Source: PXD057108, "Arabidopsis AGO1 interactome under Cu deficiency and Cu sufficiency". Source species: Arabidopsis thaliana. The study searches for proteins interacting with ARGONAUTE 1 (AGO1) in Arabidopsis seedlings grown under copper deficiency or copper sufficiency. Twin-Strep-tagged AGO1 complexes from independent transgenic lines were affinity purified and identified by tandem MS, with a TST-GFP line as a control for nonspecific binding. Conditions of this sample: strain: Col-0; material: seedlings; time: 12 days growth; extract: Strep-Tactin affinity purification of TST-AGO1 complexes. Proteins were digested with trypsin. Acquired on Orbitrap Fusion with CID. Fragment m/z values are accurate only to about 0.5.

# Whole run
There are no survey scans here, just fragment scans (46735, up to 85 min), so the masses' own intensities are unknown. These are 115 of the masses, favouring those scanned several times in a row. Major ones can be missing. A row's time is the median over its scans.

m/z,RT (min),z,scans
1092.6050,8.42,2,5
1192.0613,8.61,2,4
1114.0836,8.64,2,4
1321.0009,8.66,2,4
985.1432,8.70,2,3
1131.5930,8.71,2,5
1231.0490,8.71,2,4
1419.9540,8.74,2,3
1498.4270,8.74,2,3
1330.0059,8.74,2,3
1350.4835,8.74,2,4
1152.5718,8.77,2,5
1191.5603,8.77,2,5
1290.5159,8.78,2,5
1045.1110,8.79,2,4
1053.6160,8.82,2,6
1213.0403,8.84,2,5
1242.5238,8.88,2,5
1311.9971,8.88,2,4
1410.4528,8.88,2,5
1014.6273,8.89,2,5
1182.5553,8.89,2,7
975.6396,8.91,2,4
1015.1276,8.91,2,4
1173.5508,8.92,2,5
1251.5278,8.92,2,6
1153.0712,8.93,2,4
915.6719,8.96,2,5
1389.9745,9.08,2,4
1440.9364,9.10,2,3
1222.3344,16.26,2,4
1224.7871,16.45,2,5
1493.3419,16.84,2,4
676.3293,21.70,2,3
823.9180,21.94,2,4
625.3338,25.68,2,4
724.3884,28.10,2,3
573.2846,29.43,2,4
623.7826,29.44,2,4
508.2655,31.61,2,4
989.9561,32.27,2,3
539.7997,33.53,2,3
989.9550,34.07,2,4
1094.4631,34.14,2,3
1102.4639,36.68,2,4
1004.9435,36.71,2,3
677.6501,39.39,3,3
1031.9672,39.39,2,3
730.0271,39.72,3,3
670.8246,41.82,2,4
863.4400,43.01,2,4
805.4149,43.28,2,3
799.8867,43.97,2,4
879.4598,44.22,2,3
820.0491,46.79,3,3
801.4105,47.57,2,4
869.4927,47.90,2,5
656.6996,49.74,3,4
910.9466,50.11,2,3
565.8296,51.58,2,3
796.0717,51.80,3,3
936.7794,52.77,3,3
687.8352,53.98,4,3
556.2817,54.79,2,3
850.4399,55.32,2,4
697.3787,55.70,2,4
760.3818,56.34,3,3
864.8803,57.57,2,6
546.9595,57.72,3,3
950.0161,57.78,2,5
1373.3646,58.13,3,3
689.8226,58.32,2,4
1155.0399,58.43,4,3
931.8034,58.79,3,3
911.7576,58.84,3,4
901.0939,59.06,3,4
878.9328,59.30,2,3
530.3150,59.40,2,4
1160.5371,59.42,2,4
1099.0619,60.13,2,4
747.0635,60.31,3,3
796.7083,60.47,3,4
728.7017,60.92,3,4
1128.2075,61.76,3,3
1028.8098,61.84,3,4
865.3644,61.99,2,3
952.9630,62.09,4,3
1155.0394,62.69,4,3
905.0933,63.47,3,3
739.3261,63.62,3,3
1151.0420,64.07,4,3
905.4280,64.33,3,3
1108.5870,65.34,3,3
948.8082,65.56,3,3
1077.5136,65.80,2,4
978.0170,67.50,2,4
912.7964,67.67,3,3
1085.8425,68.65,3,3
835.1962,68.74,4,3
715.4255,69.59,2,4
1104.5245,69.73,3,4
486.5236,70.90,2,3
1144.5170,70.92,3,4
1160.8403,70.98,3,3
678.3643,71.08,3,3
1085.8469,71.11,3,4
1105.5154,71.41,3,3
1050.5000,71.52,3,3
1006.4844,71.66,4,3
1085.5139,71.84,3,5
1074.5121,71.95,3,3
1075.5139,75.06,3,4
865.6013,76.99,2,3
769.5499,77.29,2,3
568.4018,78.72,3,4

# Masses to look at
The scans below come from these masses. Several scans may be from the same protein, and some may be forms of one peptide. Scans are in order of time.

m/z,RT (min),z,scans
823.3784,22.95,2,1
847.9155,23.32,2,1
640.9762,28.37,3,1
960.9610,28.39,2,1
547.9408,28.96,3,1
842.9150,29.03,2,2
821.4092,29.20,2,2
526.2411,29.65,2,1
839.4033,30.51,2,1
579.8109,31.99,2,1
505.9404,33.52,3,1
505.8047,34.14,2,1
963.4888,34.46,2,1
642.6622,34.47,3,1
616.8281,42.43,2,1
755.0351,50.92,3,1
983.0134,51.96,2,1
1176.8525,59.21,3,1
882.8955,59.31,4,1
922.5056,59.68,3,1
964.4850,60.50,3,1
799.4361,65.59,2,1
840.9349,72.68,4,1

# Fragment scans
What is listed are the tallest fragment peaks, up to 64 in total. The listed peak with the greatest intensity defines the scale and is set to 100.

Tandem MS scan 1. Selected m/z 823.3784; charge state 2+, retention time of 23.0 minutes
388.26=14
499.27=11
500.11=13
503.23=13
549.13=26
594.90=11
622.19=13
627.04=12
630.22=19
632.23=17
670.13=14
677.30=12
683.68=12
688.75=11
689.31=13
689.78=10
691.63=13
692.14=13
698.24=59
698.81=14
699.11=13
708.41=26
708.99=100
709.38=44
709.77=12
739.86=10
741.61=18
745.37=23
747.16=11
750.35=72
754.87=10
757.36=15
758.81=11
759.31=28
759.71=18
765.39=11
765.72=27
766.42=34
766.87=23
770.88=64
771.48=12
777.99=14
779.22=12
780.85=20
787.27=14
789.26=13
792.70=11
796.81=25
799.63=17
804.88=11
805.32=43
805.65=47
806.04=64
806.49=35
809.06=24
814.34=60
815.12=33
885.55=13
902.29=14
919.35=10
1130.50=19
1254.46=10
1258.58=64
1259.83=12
Fragment matches: 388.26 [b3], 698.24 [y13^2], 750.35 [b14^2], 814.34 [precursor-18^2], 1258.58 [y12]
Best candidate: SYHPDVNKDAGAEDK (highly likely, 90%)
From: Uncharacterized protein (C24_LOCUS20762, A0A5S9Y0X2)

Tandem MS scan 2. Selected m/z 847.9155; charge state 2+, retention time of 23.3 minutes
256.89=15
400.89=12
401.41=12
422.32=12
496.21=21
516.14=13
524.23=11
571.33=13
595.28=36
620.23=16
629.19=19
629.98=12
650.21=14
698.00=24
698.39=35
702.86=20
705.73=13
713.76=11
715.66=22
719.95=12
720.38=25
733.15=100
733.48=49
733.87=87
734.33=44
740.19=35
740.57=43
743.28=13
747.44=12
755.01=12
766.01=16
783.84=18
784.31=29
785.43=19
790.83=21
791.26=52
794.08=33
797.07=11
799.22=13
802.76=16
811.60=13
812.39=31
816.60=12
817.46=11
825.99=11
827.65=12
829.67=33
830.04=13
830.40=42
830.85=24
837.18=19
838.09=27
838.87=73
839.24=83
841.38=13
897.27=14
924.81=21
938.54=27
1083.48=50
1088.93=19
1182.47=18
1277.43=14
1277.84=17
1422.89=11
Fragment matches: 256.89 [b2], 401.41 [y3], 496.21 [b4-17], 595.28 [b5-17], 719.95 [y12^2], 740.19 [y6 or b6], 783.84 [y13^2], 839.24 [precursor-18^2], 841.38 [y7], 938.54 [b8-17 or y8-17], 1083.48 [y9], 1182.47 [y10], 1277.43 [b11-17]
Best candidate: QQQQVQNTPNQPER (almost certain, 99%)
From: RNA recognition motif (RRM)-containing protein (ATSPEN2, F4JRD9)

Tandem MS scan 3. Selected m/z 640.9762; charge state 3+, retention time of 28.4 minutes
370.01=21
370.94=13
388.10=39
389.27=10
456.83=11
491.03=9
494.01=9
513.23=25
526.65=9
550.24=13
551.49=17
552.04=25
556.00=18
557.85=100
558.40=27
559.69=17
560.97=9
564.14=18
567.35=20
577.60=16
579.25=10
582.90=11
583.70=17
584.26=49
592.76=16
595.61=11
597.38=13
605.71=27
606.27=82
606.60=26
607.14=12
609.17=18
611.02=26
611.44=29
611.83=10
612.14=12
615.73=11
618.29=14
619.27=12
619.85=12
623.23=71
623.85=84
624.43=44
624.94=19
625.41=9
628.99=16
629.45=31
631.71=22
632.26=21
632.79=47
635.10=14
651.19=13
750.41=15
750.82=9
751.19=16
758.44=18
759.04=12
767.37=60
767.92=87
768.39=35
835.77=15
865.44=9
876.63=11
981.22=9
Fragment matches: 388.10 [b3], 389.27 [b3 isotope], 491.03 [y9^2], 557.85 [y15^3], 635.10 [precursor-18^3], 750.41 [b14^2], 767.37 [y14^2], 865.44 [y8]
Best candidate: SYHPDVNKDAGAEDKFK (almost certain, 99%)
From: Uncharacterized protein (C24_LOCUS20762, A0A5S9Y0X2)

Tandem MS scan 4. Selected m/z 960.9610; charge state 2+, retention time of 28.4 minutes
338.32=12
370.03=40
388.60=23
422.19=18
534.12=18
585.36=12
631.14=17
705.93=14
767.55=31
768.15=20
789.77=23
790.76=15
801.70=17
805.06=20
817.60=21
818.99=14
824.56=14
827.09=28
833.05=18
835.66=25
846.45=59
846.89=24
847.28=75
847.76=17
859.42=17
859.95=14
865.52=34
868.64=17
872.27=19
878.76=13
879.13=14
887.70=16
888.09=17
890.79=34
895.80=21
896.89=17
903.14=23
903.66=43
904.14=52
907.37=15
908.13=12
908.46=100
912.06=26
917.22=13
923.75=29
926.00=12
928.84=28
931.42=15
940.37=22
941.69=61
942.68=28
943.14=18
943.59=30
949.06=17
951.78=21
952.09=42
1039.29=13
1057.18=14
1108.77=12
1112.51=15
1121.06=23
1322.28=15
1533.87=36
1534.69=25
Fragment matches: 422.19 [y3], 767.55 [y14^2], 865.52 [y8], 941.69 [b8], 942.68 [b8 isotope], 952.09 [precursor-18^2], 1108.77 [y10], 1533.87 [y14], 1534.69 [y14 isotope]
Best candidate: SYHPDVNKDAGAEDKFK (almost certain, 99%)
From: Uncharacterized protein (C24_LOCUS20762, A0A5S9Y0X2)

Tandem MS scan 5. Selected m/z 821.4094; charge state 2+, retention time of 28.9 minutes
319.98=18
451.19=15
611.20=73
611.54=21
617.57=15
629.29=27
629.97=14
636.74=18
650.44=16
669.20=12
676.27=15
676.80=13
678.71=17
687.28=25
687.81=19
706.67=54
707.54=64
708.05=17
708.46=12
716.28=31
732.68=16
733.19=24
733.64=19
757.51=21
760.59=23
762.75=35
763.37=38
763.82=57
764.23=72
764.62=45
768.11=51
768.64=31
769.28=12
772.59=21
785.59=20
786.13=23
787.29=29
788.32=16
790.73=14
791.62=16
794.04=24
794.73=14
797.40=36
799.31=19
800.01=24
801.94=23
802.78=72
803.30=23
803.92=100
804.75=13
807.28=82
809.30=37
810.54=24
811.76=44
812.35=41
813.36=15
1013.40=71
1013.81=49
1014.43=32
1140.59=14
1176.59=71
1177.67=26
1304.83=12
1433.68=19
Fragment matches: 319.98 [b3-18], 451.19 [y4], 611.20 [b5-18], 629.29 [b5], 812.35 [precursor-18^2], 1013.40 [y10], 1176.59 [y11], 1177.67 [y11 isotope], 1304.83 [y12], 1433.68 [y13]
Best candidate: HAEKYPTPPAVC[Carbamidomethyl]SGK (highly likely, 90%)
From: Catalase-2 (CAT2, P25819)

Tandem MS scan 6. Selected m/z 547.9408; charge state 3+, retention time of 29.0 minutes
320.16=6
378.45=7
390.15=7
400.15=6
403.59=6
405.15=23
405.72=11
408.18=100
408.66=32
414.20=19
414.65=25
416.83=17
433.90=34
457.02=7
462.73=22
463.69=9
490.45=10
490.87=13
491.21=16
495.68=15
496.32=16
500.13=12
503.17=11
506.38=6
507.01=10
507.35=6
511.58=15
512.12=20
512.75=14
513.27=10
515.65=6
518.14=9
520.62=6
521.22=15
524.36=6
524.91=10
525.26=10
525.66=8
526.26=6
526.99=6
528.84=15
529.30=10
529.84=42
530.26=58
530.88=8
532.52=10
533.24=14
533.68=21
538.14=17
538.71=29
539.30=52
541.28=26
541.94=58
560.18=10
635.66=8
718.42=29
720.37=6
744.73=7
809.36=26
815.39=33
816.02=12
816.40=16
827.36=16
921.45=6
Fragment matches: 320.16 [b3-18], 408.18 [y8^2], 414.20 [b7^2], 462.73 [b8^2], 511.58 [b9^2], 533.24 [y5-17], 541.94 [precursor-18^3], 718.42 [y7], 815.39 [y8], 827.36 [b7]
Best candidate: HAEKYPTPPAVC[Carbamidomethyl]SGK (highly likely, 90%)
From: Catalase-2 (CAT2, P25819)

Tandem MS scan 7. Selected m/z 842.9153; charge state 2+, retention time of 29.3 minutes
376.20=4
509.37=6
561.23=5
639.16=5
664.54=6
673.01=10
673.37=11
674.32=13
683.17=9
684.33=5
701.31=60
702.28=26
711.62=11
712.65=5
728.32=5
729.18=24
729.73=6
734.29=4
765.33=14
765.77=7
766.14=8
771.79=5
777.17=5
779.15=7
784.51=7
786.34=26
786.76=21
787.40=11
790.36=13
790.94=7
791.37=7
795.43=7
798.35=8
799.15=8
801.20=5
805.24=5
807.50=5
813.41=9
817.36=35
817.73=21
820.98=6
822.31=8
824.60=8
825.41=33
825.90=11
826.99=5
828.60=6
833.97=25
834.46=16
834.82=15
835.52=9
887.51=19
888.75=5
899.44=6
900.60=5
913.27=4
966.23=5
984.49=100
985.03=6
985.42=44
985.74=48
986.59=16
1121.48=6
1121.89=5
Fragment matches: 673.37 [a6], 683.17 [b6-18], 701.31 [b6], 702.28 [b6 isotope], 790.36 [y6], 798.35 [b7], 833.97 [precursor-18^2], 887.51 [y7], 984.49 [y8], 1121.48 [y9]
Best candidate: SGYQQHPPPQYVQR (highly likely, 90%)
From: DEAD-box ATP-dependent RNA helicase 8 (RH8, Q8RXK6)

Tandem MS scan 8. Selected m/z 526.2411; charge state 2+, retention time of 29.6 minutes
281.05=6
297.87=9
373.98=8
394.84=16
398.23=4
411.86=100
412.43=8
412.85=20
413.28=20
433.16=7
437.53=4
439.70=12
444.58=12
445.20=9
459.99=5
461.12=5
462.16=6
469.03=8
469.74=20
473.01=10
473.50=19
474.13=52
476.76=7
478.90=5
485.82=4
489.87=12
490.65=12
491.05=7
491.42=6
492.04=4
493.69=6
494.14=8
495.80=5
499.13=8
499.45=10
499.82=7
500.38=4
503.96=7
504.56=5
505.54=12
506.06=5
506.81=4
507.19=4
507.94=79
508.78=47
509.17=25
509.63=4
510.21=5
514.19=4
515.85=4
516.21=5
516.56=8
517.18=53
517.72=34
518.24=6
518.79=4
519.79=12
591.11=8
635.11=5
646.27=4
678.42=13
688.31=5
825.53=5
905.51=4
Fragment matches: 433.16 [a4], 439.70 [y9^2], 517.18 [precursor-18^2], 635.11 [b6], 678.42 [y7], 688.31 [b7-18], 905.51 [b9]
Best candidate: [Acetyl]-MEASSSAQAK (highly likely, 90%)
From: Plant UBX domain-containing protein 1 (PUX1, Q9LK22)

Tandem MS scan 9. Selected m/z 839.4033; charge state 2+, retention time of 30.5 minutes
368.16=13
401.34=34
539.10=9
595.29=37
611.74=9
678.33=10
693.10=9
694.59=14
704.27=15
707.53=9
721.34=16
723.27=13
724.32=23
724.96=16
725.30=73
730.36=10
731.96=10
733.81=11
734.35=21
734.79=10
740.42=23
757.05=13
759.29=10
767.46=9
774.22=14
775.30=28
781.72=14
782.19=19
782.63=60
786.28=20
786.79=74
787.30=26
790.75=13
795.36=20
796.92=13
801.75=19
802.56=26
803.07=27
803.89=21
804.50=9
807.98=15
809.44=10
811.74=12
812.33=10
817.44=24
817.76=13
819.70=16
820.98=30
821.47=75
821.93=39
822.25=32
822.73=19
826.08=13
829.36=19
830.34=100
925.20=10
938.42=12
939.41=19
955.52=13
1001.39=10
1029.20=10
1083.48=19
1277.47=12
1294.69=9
Fragment matches: 368.16 [b3], 401.34 [y3], 595.29 [b5], 723.27 [b6], 740.42 [y6], 830.34 [precursor-18^2], 938.42 [b8], 955.52 [y8], 1083.48 [y9], 1277.47 [b11]
Best candidate: [Gln->pyro-Glu]-QQQQVQNTPNQPER (highly likely, 90%)
From: RNA recognition motif (RRM)-containing protein (ATSPEN2, F4JRD9)

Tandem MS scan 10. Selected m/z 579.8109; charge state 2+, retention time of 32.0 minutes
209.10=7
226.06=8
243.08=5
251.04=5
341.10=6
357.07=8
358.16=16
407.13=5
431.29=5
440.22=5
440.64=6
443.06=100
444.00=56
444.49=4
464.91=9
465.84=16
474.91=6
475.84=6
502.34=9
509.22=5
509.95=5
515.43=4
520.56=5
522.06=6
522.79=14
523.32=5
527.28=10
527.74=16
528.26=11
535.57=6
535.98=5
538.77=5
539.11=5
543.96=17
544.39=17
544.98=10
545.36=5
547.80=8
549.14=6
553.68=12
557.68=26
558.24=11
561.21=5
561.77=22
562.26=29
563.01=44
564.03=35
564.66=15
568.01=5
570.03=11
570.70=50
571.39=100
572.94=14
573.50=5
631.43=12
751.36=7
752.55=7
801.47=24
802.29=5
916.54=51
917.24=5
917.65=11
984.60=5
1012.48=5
Fragment matches: 226.06 [b2-17], 243.08 [b2], 341.10 [b3-17], 358.16 [b3], 502.34 [y4], 522.79 [y9^2], 528.26 [b5], 570.70 [precursor-18^2], 631.43 [y5], 801.47 [y7], 802.29 [y7 isotope], 916.54 [y8], 984.60 [b9]
Best candidate: NKDGLEEVVR (almost certain, 99%)
From: Prefoldin subunit 2 (PFD2, Q9LJ98)

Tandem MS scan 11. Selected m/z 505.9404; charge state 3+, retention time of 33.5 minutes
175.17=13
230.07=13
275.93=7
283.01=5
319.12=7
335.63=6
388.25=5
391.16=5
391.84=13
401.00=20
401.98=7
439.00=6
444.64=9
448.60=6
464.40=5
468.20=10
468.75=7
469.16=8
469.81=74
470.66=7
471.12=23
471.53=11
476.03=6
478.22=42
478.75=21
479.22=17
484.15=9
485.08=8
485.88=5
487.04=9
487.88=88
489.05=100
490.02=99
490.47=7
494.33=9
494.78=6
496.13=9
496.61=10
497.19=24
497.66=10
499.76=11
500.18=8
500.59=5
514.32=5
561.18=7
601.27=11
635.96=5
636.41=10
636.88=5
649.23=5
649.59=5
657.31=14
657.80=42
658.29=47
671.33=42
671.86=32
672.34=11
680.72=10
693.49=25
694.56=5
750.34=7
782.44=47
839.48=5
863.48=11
Fragment matches: 175.17 [y1], 444.64 [y10^3], 478.22 [y7^2], 497.19 [y4-17], 500.18 [precursor-18^3], 514.32 [y4], 561.18 [b5], 671.33 [b11^2]
Best candidate: LANFDRERIPER (highly likely, 90%)
From: Catalase-2 (CAT2, P25819) (or a close relative)

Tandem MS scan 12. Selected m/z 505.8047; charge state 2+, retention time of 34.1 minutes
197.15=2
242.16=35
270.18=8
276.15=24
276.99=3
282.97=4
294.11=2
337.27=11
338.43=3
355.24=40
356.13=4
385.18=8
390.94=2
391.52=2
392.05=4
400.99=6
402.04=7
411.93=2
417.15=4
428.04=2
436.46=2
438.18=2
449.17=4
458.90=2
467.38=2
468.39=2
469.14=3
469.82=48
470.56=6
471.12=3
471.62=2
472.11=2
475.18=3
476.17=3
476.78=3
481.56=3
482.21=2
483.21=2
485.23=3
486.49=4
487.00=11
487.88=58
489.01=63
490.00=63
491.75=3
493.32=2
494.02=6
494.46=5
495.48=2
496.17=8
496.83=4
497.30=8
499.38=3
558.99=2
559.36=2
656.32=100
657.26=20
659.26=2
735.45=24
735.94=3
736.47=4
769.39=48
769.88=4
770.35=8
Fragment matches: 242.16 [b2], 276.15 [y2], 337.27 [b3-18], 355.24 [b3], 356.13 [b3 isotope], 559.36 [y5], 656.32 [y6], 657.26 [y6 isotope], 735.45 [b7], 769.39 [y7]
Best candidate: LKLPAPDTR (almost certain, 99%)
From: DEAD-box ATP-dependent RNA helicase 8 (RH8, Q8RXK6)

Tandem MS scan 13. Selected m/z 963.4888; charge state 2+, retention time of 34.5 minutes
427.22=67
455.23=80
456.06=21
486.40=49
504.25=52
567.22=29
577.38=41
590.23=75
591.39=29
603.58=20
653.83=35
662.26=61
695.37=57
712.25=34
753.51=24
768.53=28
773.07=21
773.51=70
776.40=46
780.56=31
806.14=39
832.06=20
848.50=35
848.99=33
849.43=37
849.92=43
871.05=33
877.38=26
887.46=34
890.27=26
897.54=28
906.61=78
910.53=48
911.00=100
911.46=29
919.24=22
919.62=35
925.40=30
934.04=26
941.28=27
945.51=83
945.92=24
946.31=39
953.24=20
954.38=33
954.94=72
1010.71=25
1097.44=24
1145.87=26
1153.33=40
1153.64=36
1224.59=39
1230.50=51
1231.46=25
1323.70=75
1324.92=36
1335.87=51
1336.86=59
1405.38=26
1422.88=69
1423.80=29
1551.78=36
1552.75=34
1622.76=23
Fragment matches: 455.23 [b4], 456.06 [b4 isotope], 504.25 [y4], 603.58 [y5], 773.51 [y7], 780.56 [b8], 849.43 [b9-18], 945.51 [y9], 954.38 [precursor-18^2], 1153.64 [b12], 1224.59 [b13], 1323.70 [b14], 1422.88 [b15], 1423.80 [b15 isotope], 1551.78 [b16], 1552.75 [b16 isotope], 1622.76 [a17]
Best candidate: RGQIPGGNSNGDAVVEVEK (almost certain, 99%)
From: DEAD-box ATP-dependent RNA helicase 8 (RH8, Q8RXK6)

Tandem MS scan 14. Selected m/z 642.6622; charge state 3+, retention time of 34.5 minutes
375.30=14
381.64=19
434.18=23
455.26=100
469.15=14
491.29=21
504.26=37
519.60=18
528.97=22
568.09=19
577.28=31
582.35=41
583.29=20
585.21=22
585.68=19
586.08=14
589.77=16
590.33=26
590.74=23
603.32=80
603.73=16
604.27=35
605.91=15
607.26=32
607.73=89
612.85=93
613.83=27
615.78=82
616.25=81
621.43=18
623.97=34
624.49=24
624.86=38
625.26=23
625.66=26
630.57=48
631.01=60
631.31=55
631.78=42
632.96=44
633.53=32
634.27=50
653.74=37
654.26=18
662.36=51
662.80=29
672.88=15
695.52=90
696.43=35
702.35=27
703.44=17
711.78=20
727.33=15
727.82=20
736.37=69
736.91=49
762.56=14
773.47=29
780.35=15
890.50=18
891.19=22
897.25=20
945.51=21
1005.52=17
Same neutral mass as scan 13, at another charge and at about the same time. The peaks in common include that scan's b4, b8, y4, y5, y7 and y9.
Fragment matches: 375.30 [y3], 434.18 [b9^2], 455.26 [b4], 491.29 [b10^2], 504.26 [y4], 577.28 [b12^2], 603.32 [y5], 612.85 [b13^2], 631.01 [y12^2], 662.36 [b14^2], 702.35 [y6], 711.78 [b15^2], 736.37 [y15^2], 773.47 [y7], 780.35 [b8], 890.50 [b18^2], 945.51 [y9]
Best candidate: RGQIPGGNSNGDAVVEVEK (almost certain, 99%)
From: DEAD-box ATP-dependent RNA helicase 8 (RH8, Q8RXK6)

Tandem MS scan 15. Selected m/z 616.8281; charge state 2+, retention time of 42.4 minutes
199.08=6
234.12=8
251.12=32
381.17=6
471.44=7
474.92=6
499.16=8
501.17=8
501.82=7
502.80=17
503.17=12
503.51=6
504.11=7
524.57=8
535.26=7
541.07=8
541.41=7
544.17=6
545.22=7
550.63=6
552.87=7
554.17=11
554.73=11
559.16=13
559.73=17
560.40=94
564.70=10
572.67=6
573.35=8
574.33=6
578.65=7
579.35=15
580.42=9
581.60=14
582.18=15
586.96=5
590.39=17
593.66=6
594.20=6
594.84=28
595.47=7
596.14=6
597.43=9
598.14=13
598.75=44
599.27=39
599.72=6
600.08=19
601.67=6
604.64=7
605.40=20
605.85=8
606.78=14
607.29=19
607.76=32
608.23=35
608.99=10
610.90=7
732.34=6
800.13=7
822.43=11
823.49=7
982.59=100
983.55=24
Fragment matches: 234.12 [y2], 251.12 [b2], 381.17 [y3], 560.40 [y9^2], 595.47 [y5], 608.23 [precursor-18^2], 822.43 [y7], 823.49 [y7 isotope], 982.59 [y8], 983.55 [y8 isotope]
Best candidate: IHC[Carbamidomethyl]LNTLFSK (almost certain, 99%)
From: DEAD-box ATP-dependent RNA helicase 8 (RH8, Q8RXK6)

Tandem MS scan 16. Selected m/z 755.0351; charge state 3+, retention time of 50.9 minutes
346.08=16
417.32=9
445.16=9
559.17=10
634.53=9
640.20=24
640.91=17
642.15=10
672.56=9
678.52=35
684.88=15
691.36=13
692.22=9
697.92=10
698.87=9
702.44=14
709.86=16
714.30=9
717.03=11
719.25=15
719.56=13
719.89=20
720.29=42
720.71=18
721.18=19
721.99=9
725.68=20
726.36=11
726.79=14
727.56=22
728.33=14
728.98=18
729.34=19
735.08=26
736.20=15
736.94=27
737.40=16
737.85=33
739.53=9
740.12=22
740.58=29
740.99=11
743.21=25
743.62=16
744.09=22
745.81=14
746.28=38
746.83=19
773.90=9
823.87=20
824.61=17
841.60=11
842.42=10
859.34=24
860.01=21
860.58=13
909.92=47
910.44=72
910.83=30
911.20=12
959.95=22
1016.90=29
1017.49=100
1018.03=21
Fragment matches: 346.08 [b3], 445.16 [b4], 678.52 [y17^3], 726.36 [y5], 823.87 [y13^2], 841.60 [y6], 859.34 [y14^2], 910.44 [y15^2], 1017.49 [b10 or y17^2]
Best candidate: TEDVTATKGNEFEDYFLKR (almost certain, 99%)
From: DEAD-box ATP-dependent RNA helicase 8 (RH8, Q8RXK6) (or a close relative)

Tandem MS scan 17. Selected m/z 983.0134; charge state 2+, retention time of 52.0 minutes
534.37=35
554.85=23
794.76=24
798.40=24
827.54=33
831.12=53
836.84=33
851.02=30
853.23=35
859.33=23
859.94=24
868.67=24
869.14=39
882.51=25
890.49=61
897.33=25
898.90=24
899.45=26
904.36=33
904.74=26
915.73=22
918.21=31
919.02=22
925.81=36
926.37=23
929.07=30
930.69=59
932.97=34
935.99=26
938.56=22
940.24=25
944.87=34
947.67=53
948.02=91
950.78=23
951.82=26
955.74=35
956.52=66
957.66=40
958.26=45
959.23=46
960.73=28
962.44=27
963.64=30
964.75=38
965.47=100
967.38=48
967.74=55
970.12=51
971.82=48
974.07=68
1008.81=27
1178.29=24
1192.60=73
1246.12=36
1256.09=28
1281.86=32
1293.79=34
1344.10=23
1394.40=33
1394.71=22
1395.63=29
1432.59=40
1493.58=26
Fragment matches: 534.37 [y4], 890.49 [y7], 974.07 [precursor-18^2], 1192.60 [y11], 1293.79 [y12], 1394.71 [y13], 1493.58 [y14]
Best candidate: IQVMVTTGGTSLKDDIMR (highly likely, 90%)
From: DEAD-box ATP-dependent RNA helicase 8 (RH8, Q8RXK6)

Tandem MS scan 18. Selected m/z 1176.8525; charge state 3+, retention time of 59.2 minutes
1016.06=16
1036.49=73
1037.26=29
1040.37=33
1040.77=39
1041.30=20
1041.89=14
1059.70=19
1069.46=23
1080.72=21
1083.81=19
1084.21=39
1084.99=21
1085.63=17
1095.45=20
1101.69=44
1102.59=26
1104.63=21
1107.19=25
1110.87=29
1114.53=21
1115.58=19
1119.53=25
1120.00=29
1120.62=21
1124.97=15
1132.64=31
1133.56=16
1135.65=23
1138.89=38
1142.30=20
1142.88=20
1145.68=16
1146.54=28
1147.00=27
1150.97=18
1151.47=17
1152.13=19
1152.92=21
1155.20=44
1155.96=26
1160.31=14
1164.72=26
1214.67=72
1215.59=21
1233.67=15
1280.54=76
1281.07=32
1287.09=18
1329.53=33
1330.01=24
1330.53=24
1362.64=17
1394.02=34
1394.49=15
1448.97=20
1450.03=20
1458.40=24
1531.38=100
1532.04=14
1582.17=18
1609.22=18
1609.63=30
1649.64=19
Fragment matches: 1036.49 [y10], 1040.77 [y20^2], 1084.21 [y21^2], 1101.69 [b10], 1102.59 [b10 isotope], 1146.54 [y11-18], 1164.72 [y11], 1214.67 [y23^2], 1329.53 [y25^2], 1362.64 [b12], 1394.02 [y26^2], 1531.38 [y28^2], 1609.63 [y30^2], 1649.64 [b31^2]
Best candidate: TPLGVFQQVMTC[Carbamidomethyl]SPC[Carbamidomethyl]NGTGEISKPC[Carbamidomethyl]GAC[Carbamidomethyl]SGDGR (highly likely, 90%)
From: Uncharacterized protein (C24_LOCUS20762, A0A5S9Y0X2)

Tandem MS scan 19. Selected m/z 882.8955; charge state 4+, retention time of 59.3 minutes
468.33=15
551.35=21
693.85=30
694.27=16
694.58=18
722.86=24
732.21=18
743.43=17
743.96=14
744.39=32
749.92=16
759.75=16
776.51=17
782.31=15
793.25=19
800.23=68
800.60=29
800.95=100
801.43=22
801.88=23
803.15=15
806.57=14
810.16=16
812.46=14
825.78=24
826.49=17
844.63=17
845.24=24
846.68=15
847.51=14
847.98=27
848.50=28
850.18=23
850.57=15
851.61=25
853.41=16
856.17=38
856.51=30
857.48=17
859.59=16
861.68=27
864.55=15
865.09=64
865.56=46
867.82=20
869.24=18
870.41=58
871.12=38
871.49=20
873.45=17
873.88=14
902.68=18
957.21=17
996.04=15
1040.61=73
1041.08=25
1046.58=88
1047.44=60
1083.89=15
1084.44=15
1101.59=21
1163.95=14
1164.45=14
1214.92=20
The same neutral mass as scan 18, in a different charge state and at about the same time. Recurring here: that scan's b10, y11, y20^2 and y21^2.
Fragment matches: 468.33 [b5], 743.43 [b7], 826.49 [y16^2], 1040.61 [y20^2], 1083.89 [y21^2], 1101.59 [b10], 1163.95 [y22^2], 1164.45 [y11]
Best candidate: TPLGVFQQVMTC[Carbamidomethyl]SPC[Carbamidomethyl]NGTGEISKPC[Carbamidomethyl]GAC[Carbamidomethyl]SGDGR (highly likely, 90%)
From: Uncharacterized protein (C24_LOCUS20762, A0A5S9Y0X2)

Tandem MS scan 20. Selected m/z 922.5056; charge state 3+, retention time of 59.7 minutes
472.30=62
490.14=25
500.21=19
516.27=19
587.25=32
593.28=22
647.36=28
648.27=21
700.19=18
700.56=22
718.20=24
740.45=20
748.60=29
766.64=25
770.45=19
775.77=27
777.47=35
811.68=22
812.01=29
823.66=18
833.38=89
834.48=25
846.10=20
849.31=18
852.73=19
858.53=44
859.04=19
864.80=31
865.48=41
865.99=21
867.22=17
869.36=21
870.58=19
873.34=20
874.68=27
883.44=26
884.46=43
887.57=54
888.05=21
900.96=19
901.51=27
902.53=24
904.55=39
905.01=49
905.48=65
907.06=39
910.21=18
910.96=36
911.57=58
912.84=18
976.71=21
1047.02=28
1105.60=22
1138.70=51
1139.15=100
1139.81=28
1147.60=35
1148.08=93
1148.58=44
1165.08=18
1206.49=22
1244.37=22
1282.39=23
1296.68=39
Fragment matches: 472.30 [y4], 490.14 [b4], 587.25 [y5 or b5], 748.60 [y14^2], 811.68 [y22^3], 864.80 [b24^3], 883.44 [y8-18], 884.46 [b8], 901.51 [y8], 1047.02 [y19^2], 1138.70 [y21^2], 1148.08 [b21^2], 1296.68 [b24^2]
Best candidate: GFERPSPIQEESIPIALTGRDILAR (highly likely, 90%)
From: DEAD-box ATP-dependent RNA helicase 8 (RH8, Q8RXK6)

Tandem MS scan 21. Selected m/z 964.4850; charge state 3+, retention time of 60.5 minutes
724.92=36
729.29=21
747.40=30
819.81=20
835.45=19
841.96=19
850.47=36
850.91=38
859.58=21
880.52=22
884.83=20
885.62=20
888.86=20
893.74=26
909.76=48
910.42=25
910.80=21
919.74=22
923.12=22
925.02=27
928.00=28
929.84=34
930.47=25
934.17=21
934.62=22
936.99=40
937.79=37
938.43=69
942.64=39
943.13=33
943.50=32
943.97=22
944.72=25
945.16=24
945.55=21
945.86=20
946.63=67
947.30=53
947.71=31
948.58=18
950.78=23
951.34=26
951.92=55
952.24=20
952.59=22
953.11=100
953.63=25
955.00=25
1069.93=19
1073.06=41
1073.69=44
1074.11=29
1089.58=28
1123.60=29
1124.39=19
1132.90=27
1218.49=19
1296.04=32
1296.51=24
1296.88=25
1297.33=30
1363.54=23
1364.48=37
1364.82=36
Fragment matches: 724.92 [y13^2], 729.29 [b6-18], 747.40 [b6], 835.45 [b15^2], 880.52 [y8], 910.42 [y25^3], 1073.06 [y20^2], 1123.60 [y21^2], 1296.04 [y24^2], 1364.82 [y25^2]
Best candidate: YHDTETPVPAGFQPEQLTHLASSLPR (highly likely, 90%)
From: RNA recognition motif (RRM)-containing protein (ATSPEN2, F4JRD9)

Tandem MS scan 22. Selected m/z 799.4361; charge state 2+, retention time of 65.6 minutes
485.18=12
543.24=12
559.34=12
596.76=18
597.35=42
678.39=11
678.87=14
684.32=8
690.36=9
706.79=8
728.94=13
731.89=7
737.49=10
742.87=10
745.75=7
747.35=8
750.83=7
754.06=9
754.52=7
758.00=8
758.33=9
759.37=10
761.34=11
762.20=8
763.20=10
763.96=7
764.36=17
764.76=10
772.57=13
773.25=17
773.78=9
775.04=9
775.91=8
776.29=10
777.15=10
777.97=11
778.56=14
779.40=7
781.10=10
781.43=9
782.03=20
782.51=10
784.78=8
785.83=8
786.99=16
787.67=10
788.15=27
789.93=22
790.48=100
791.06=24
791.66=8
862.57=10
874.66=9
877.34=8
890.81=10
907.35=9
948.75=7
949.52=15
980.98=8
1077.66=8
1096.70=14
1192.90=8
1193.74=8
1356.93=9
Fragment matches: 485.18 [b4-17], 543.24 [y5], 678.87 [y12^2], 690.36 [y6], 790.48 [precursor-18^2], 862.57 [y8], 949.52 [y9], 1096.70 [y10]
Best candidate: QILM[Oxidation]FSATFPVTVK (almost certain, 99%)
From: DEAD-box ATP-dependent RNA helicase 8 (RH8, Q8RXK6) (or a close relative)

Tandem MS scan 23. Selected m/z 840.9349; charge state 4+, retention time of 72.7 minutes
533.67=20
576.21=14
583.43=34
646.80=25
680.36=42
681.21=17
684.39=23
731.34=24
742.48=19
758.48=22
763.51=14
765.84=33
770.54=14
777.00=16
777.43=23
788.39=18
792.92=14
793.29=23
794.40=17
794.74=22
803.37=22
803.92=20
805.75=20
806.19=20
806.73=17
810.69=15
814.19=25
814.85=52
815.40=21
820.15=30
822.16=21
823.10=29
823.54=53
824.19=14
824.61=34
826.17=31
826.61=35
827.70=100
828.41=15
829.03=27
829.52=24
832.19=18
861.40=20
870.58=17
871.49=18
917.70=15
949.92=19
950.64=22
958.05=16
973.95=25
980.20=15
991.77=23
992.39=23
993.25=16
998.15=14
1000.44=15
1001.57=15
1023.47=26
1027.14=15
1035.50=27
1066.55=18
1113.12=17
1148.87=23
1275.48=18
Fragment matches: 583.43 [y5], 684.39 [y6], 949.92 [y17^2], 1000.44 [y18^2], 1113.12 [b19^2]
Best candidate: GFFEVTHDISN[Deamidated]LTC[Carbamidomethyl]ADFLRAPGVQTPVIVR (less likely, 25%) or GFFEVTHDISNLTC[Carbamidomethyl]ADFLRAPGVQ[Deamidated]TPVIVR (less likely, 5%) or GFFEVTHDISNLTC[Carbamidomethyl]ADFLRAPGVQTPVIVR picked at isotope +1 (less likely, 5%)
From: Catalase-2 (CAT2, P25819) (or a close relative), if the peptide is right

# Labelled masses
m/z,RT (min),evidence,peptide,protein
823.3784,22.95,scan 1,SYHPDVNKDAGAEDK,Uncharacterized protein (A0A5S9Y0X2)
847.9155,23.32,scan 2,QQQQVQNTPNQPER,ATSPEN2
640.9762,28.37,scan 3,SYHPDVNKDAGAEDKFK,Uncharacterized protein (A0A5S9Y0X2)
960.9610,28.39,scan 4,SYHPDVNKDAGAEDKFK,Uncharacterized protein (A0A5S9Y0X2)
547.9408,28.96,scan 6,HAEKYPTPPAVC[Carbamidomethyl]SGK,CAT2
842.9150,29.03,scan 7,SGYQQHPPPQYVQR,RH8
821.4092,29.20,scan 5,HAEKYPTPPAVC[Carbamidomethyl]SGK,CAT2
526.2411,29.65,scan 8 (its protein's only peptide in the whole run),[Acetyl]-MEASSSAQAK,PUX1 (rests on one peptide)
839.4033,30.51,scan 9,[Gln->pyro-Glu]-QQQQVQNTPNQPER,ATSPEN2
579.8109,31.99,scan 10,NKDGLEEVVR,PFD2
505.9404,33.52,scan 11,LANFDRERIPER,CAT2 (or a close relative)
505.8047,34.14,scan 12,LKLPAPDTR,RH8
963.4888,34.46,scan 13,RGQIPGGNSNGDAVVEVEK,RH8
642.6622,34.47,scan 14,RGQIPGGNSNGDAVVEVEK,RH8
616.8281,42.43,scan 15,IHC[Carbamidomethyl]LNTLFSK,RH8
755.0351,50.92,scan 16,TEDVTATKGNEFEDYFLKR,RH8 (or a close relative)
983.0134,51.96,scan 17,IQVMVTTGGTSLKDDIMR,RH8
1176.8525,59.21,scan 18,TPLGVFQQVMTC[Carbamidomethyl]SPC[Carbamidomethyl]NGTGEISKPC[Carbamidomethyl]GAC[Carbamidomethyl]SGDGR,Uncharacterized protein (A0A5S9Y0X2)
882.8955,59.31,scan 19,TPLGVFQQVMTC[Carbamidomethyl]SPC[Carbamidomethyl]NGTGEISKPC[Carbamidomethyl]GAC[Carbamidomethyl]SGDGR,Uncharacterized protein (A0A5S9Y0X2)
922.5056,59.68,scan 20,GFERPSPIQEESIPIALTGRDILAR,RH8
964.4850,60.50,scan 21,YHDTETPVPAGFQPEQLTHLASSLPR,ATSPEN2
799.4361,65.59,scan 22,QILM[Oxidation]FSATFPVTVK,RH8 (or a close relative)
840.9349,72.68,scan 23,GFFEVTHDISN[Deamidated]LTC[Carbamidomethyl]ADFLRAPGVQTPVIVR (only a guess),"CAT2 (or a close relative), if the peptide is right"

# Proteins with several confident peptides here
- Scans 1, 3, 4, 18 and 19: 3 peptides of Uncharacterized protein (C24_LOCUS20762, A0A5S9Y0X2). These scans cover residues 130-146 and 281-313 of its 466 residues.
- Scans 2, 9 and 21: 2 peptides of RNA recognition motif (RRM)-containing protein (ATSPEN2, F4JRD9). These scans cover residues 712-751 of its 823 residues.
- Scans 5, 6 and 11: 2 peptides of Catalase-2 (CAT2, P25819). These scans cover residues 51-62 and 402-416 of its 492 residues. 1 of the peptides could also come from a close relative. Scan 23 may belong here too.
- Scans 7, 12, 13, 14, 15, 16, 17, 20 and 22: 8 peptides of DEAD-box ATP-dependent RNA helicase 8 (RH8, Q8RXK6). These scans cover residues 28-41, 75-93, 111-119, 122-140, 150-174, 228-245, 306-319 and 356-365 of its 505 residues. 2 of the peptides could also come from a close relative.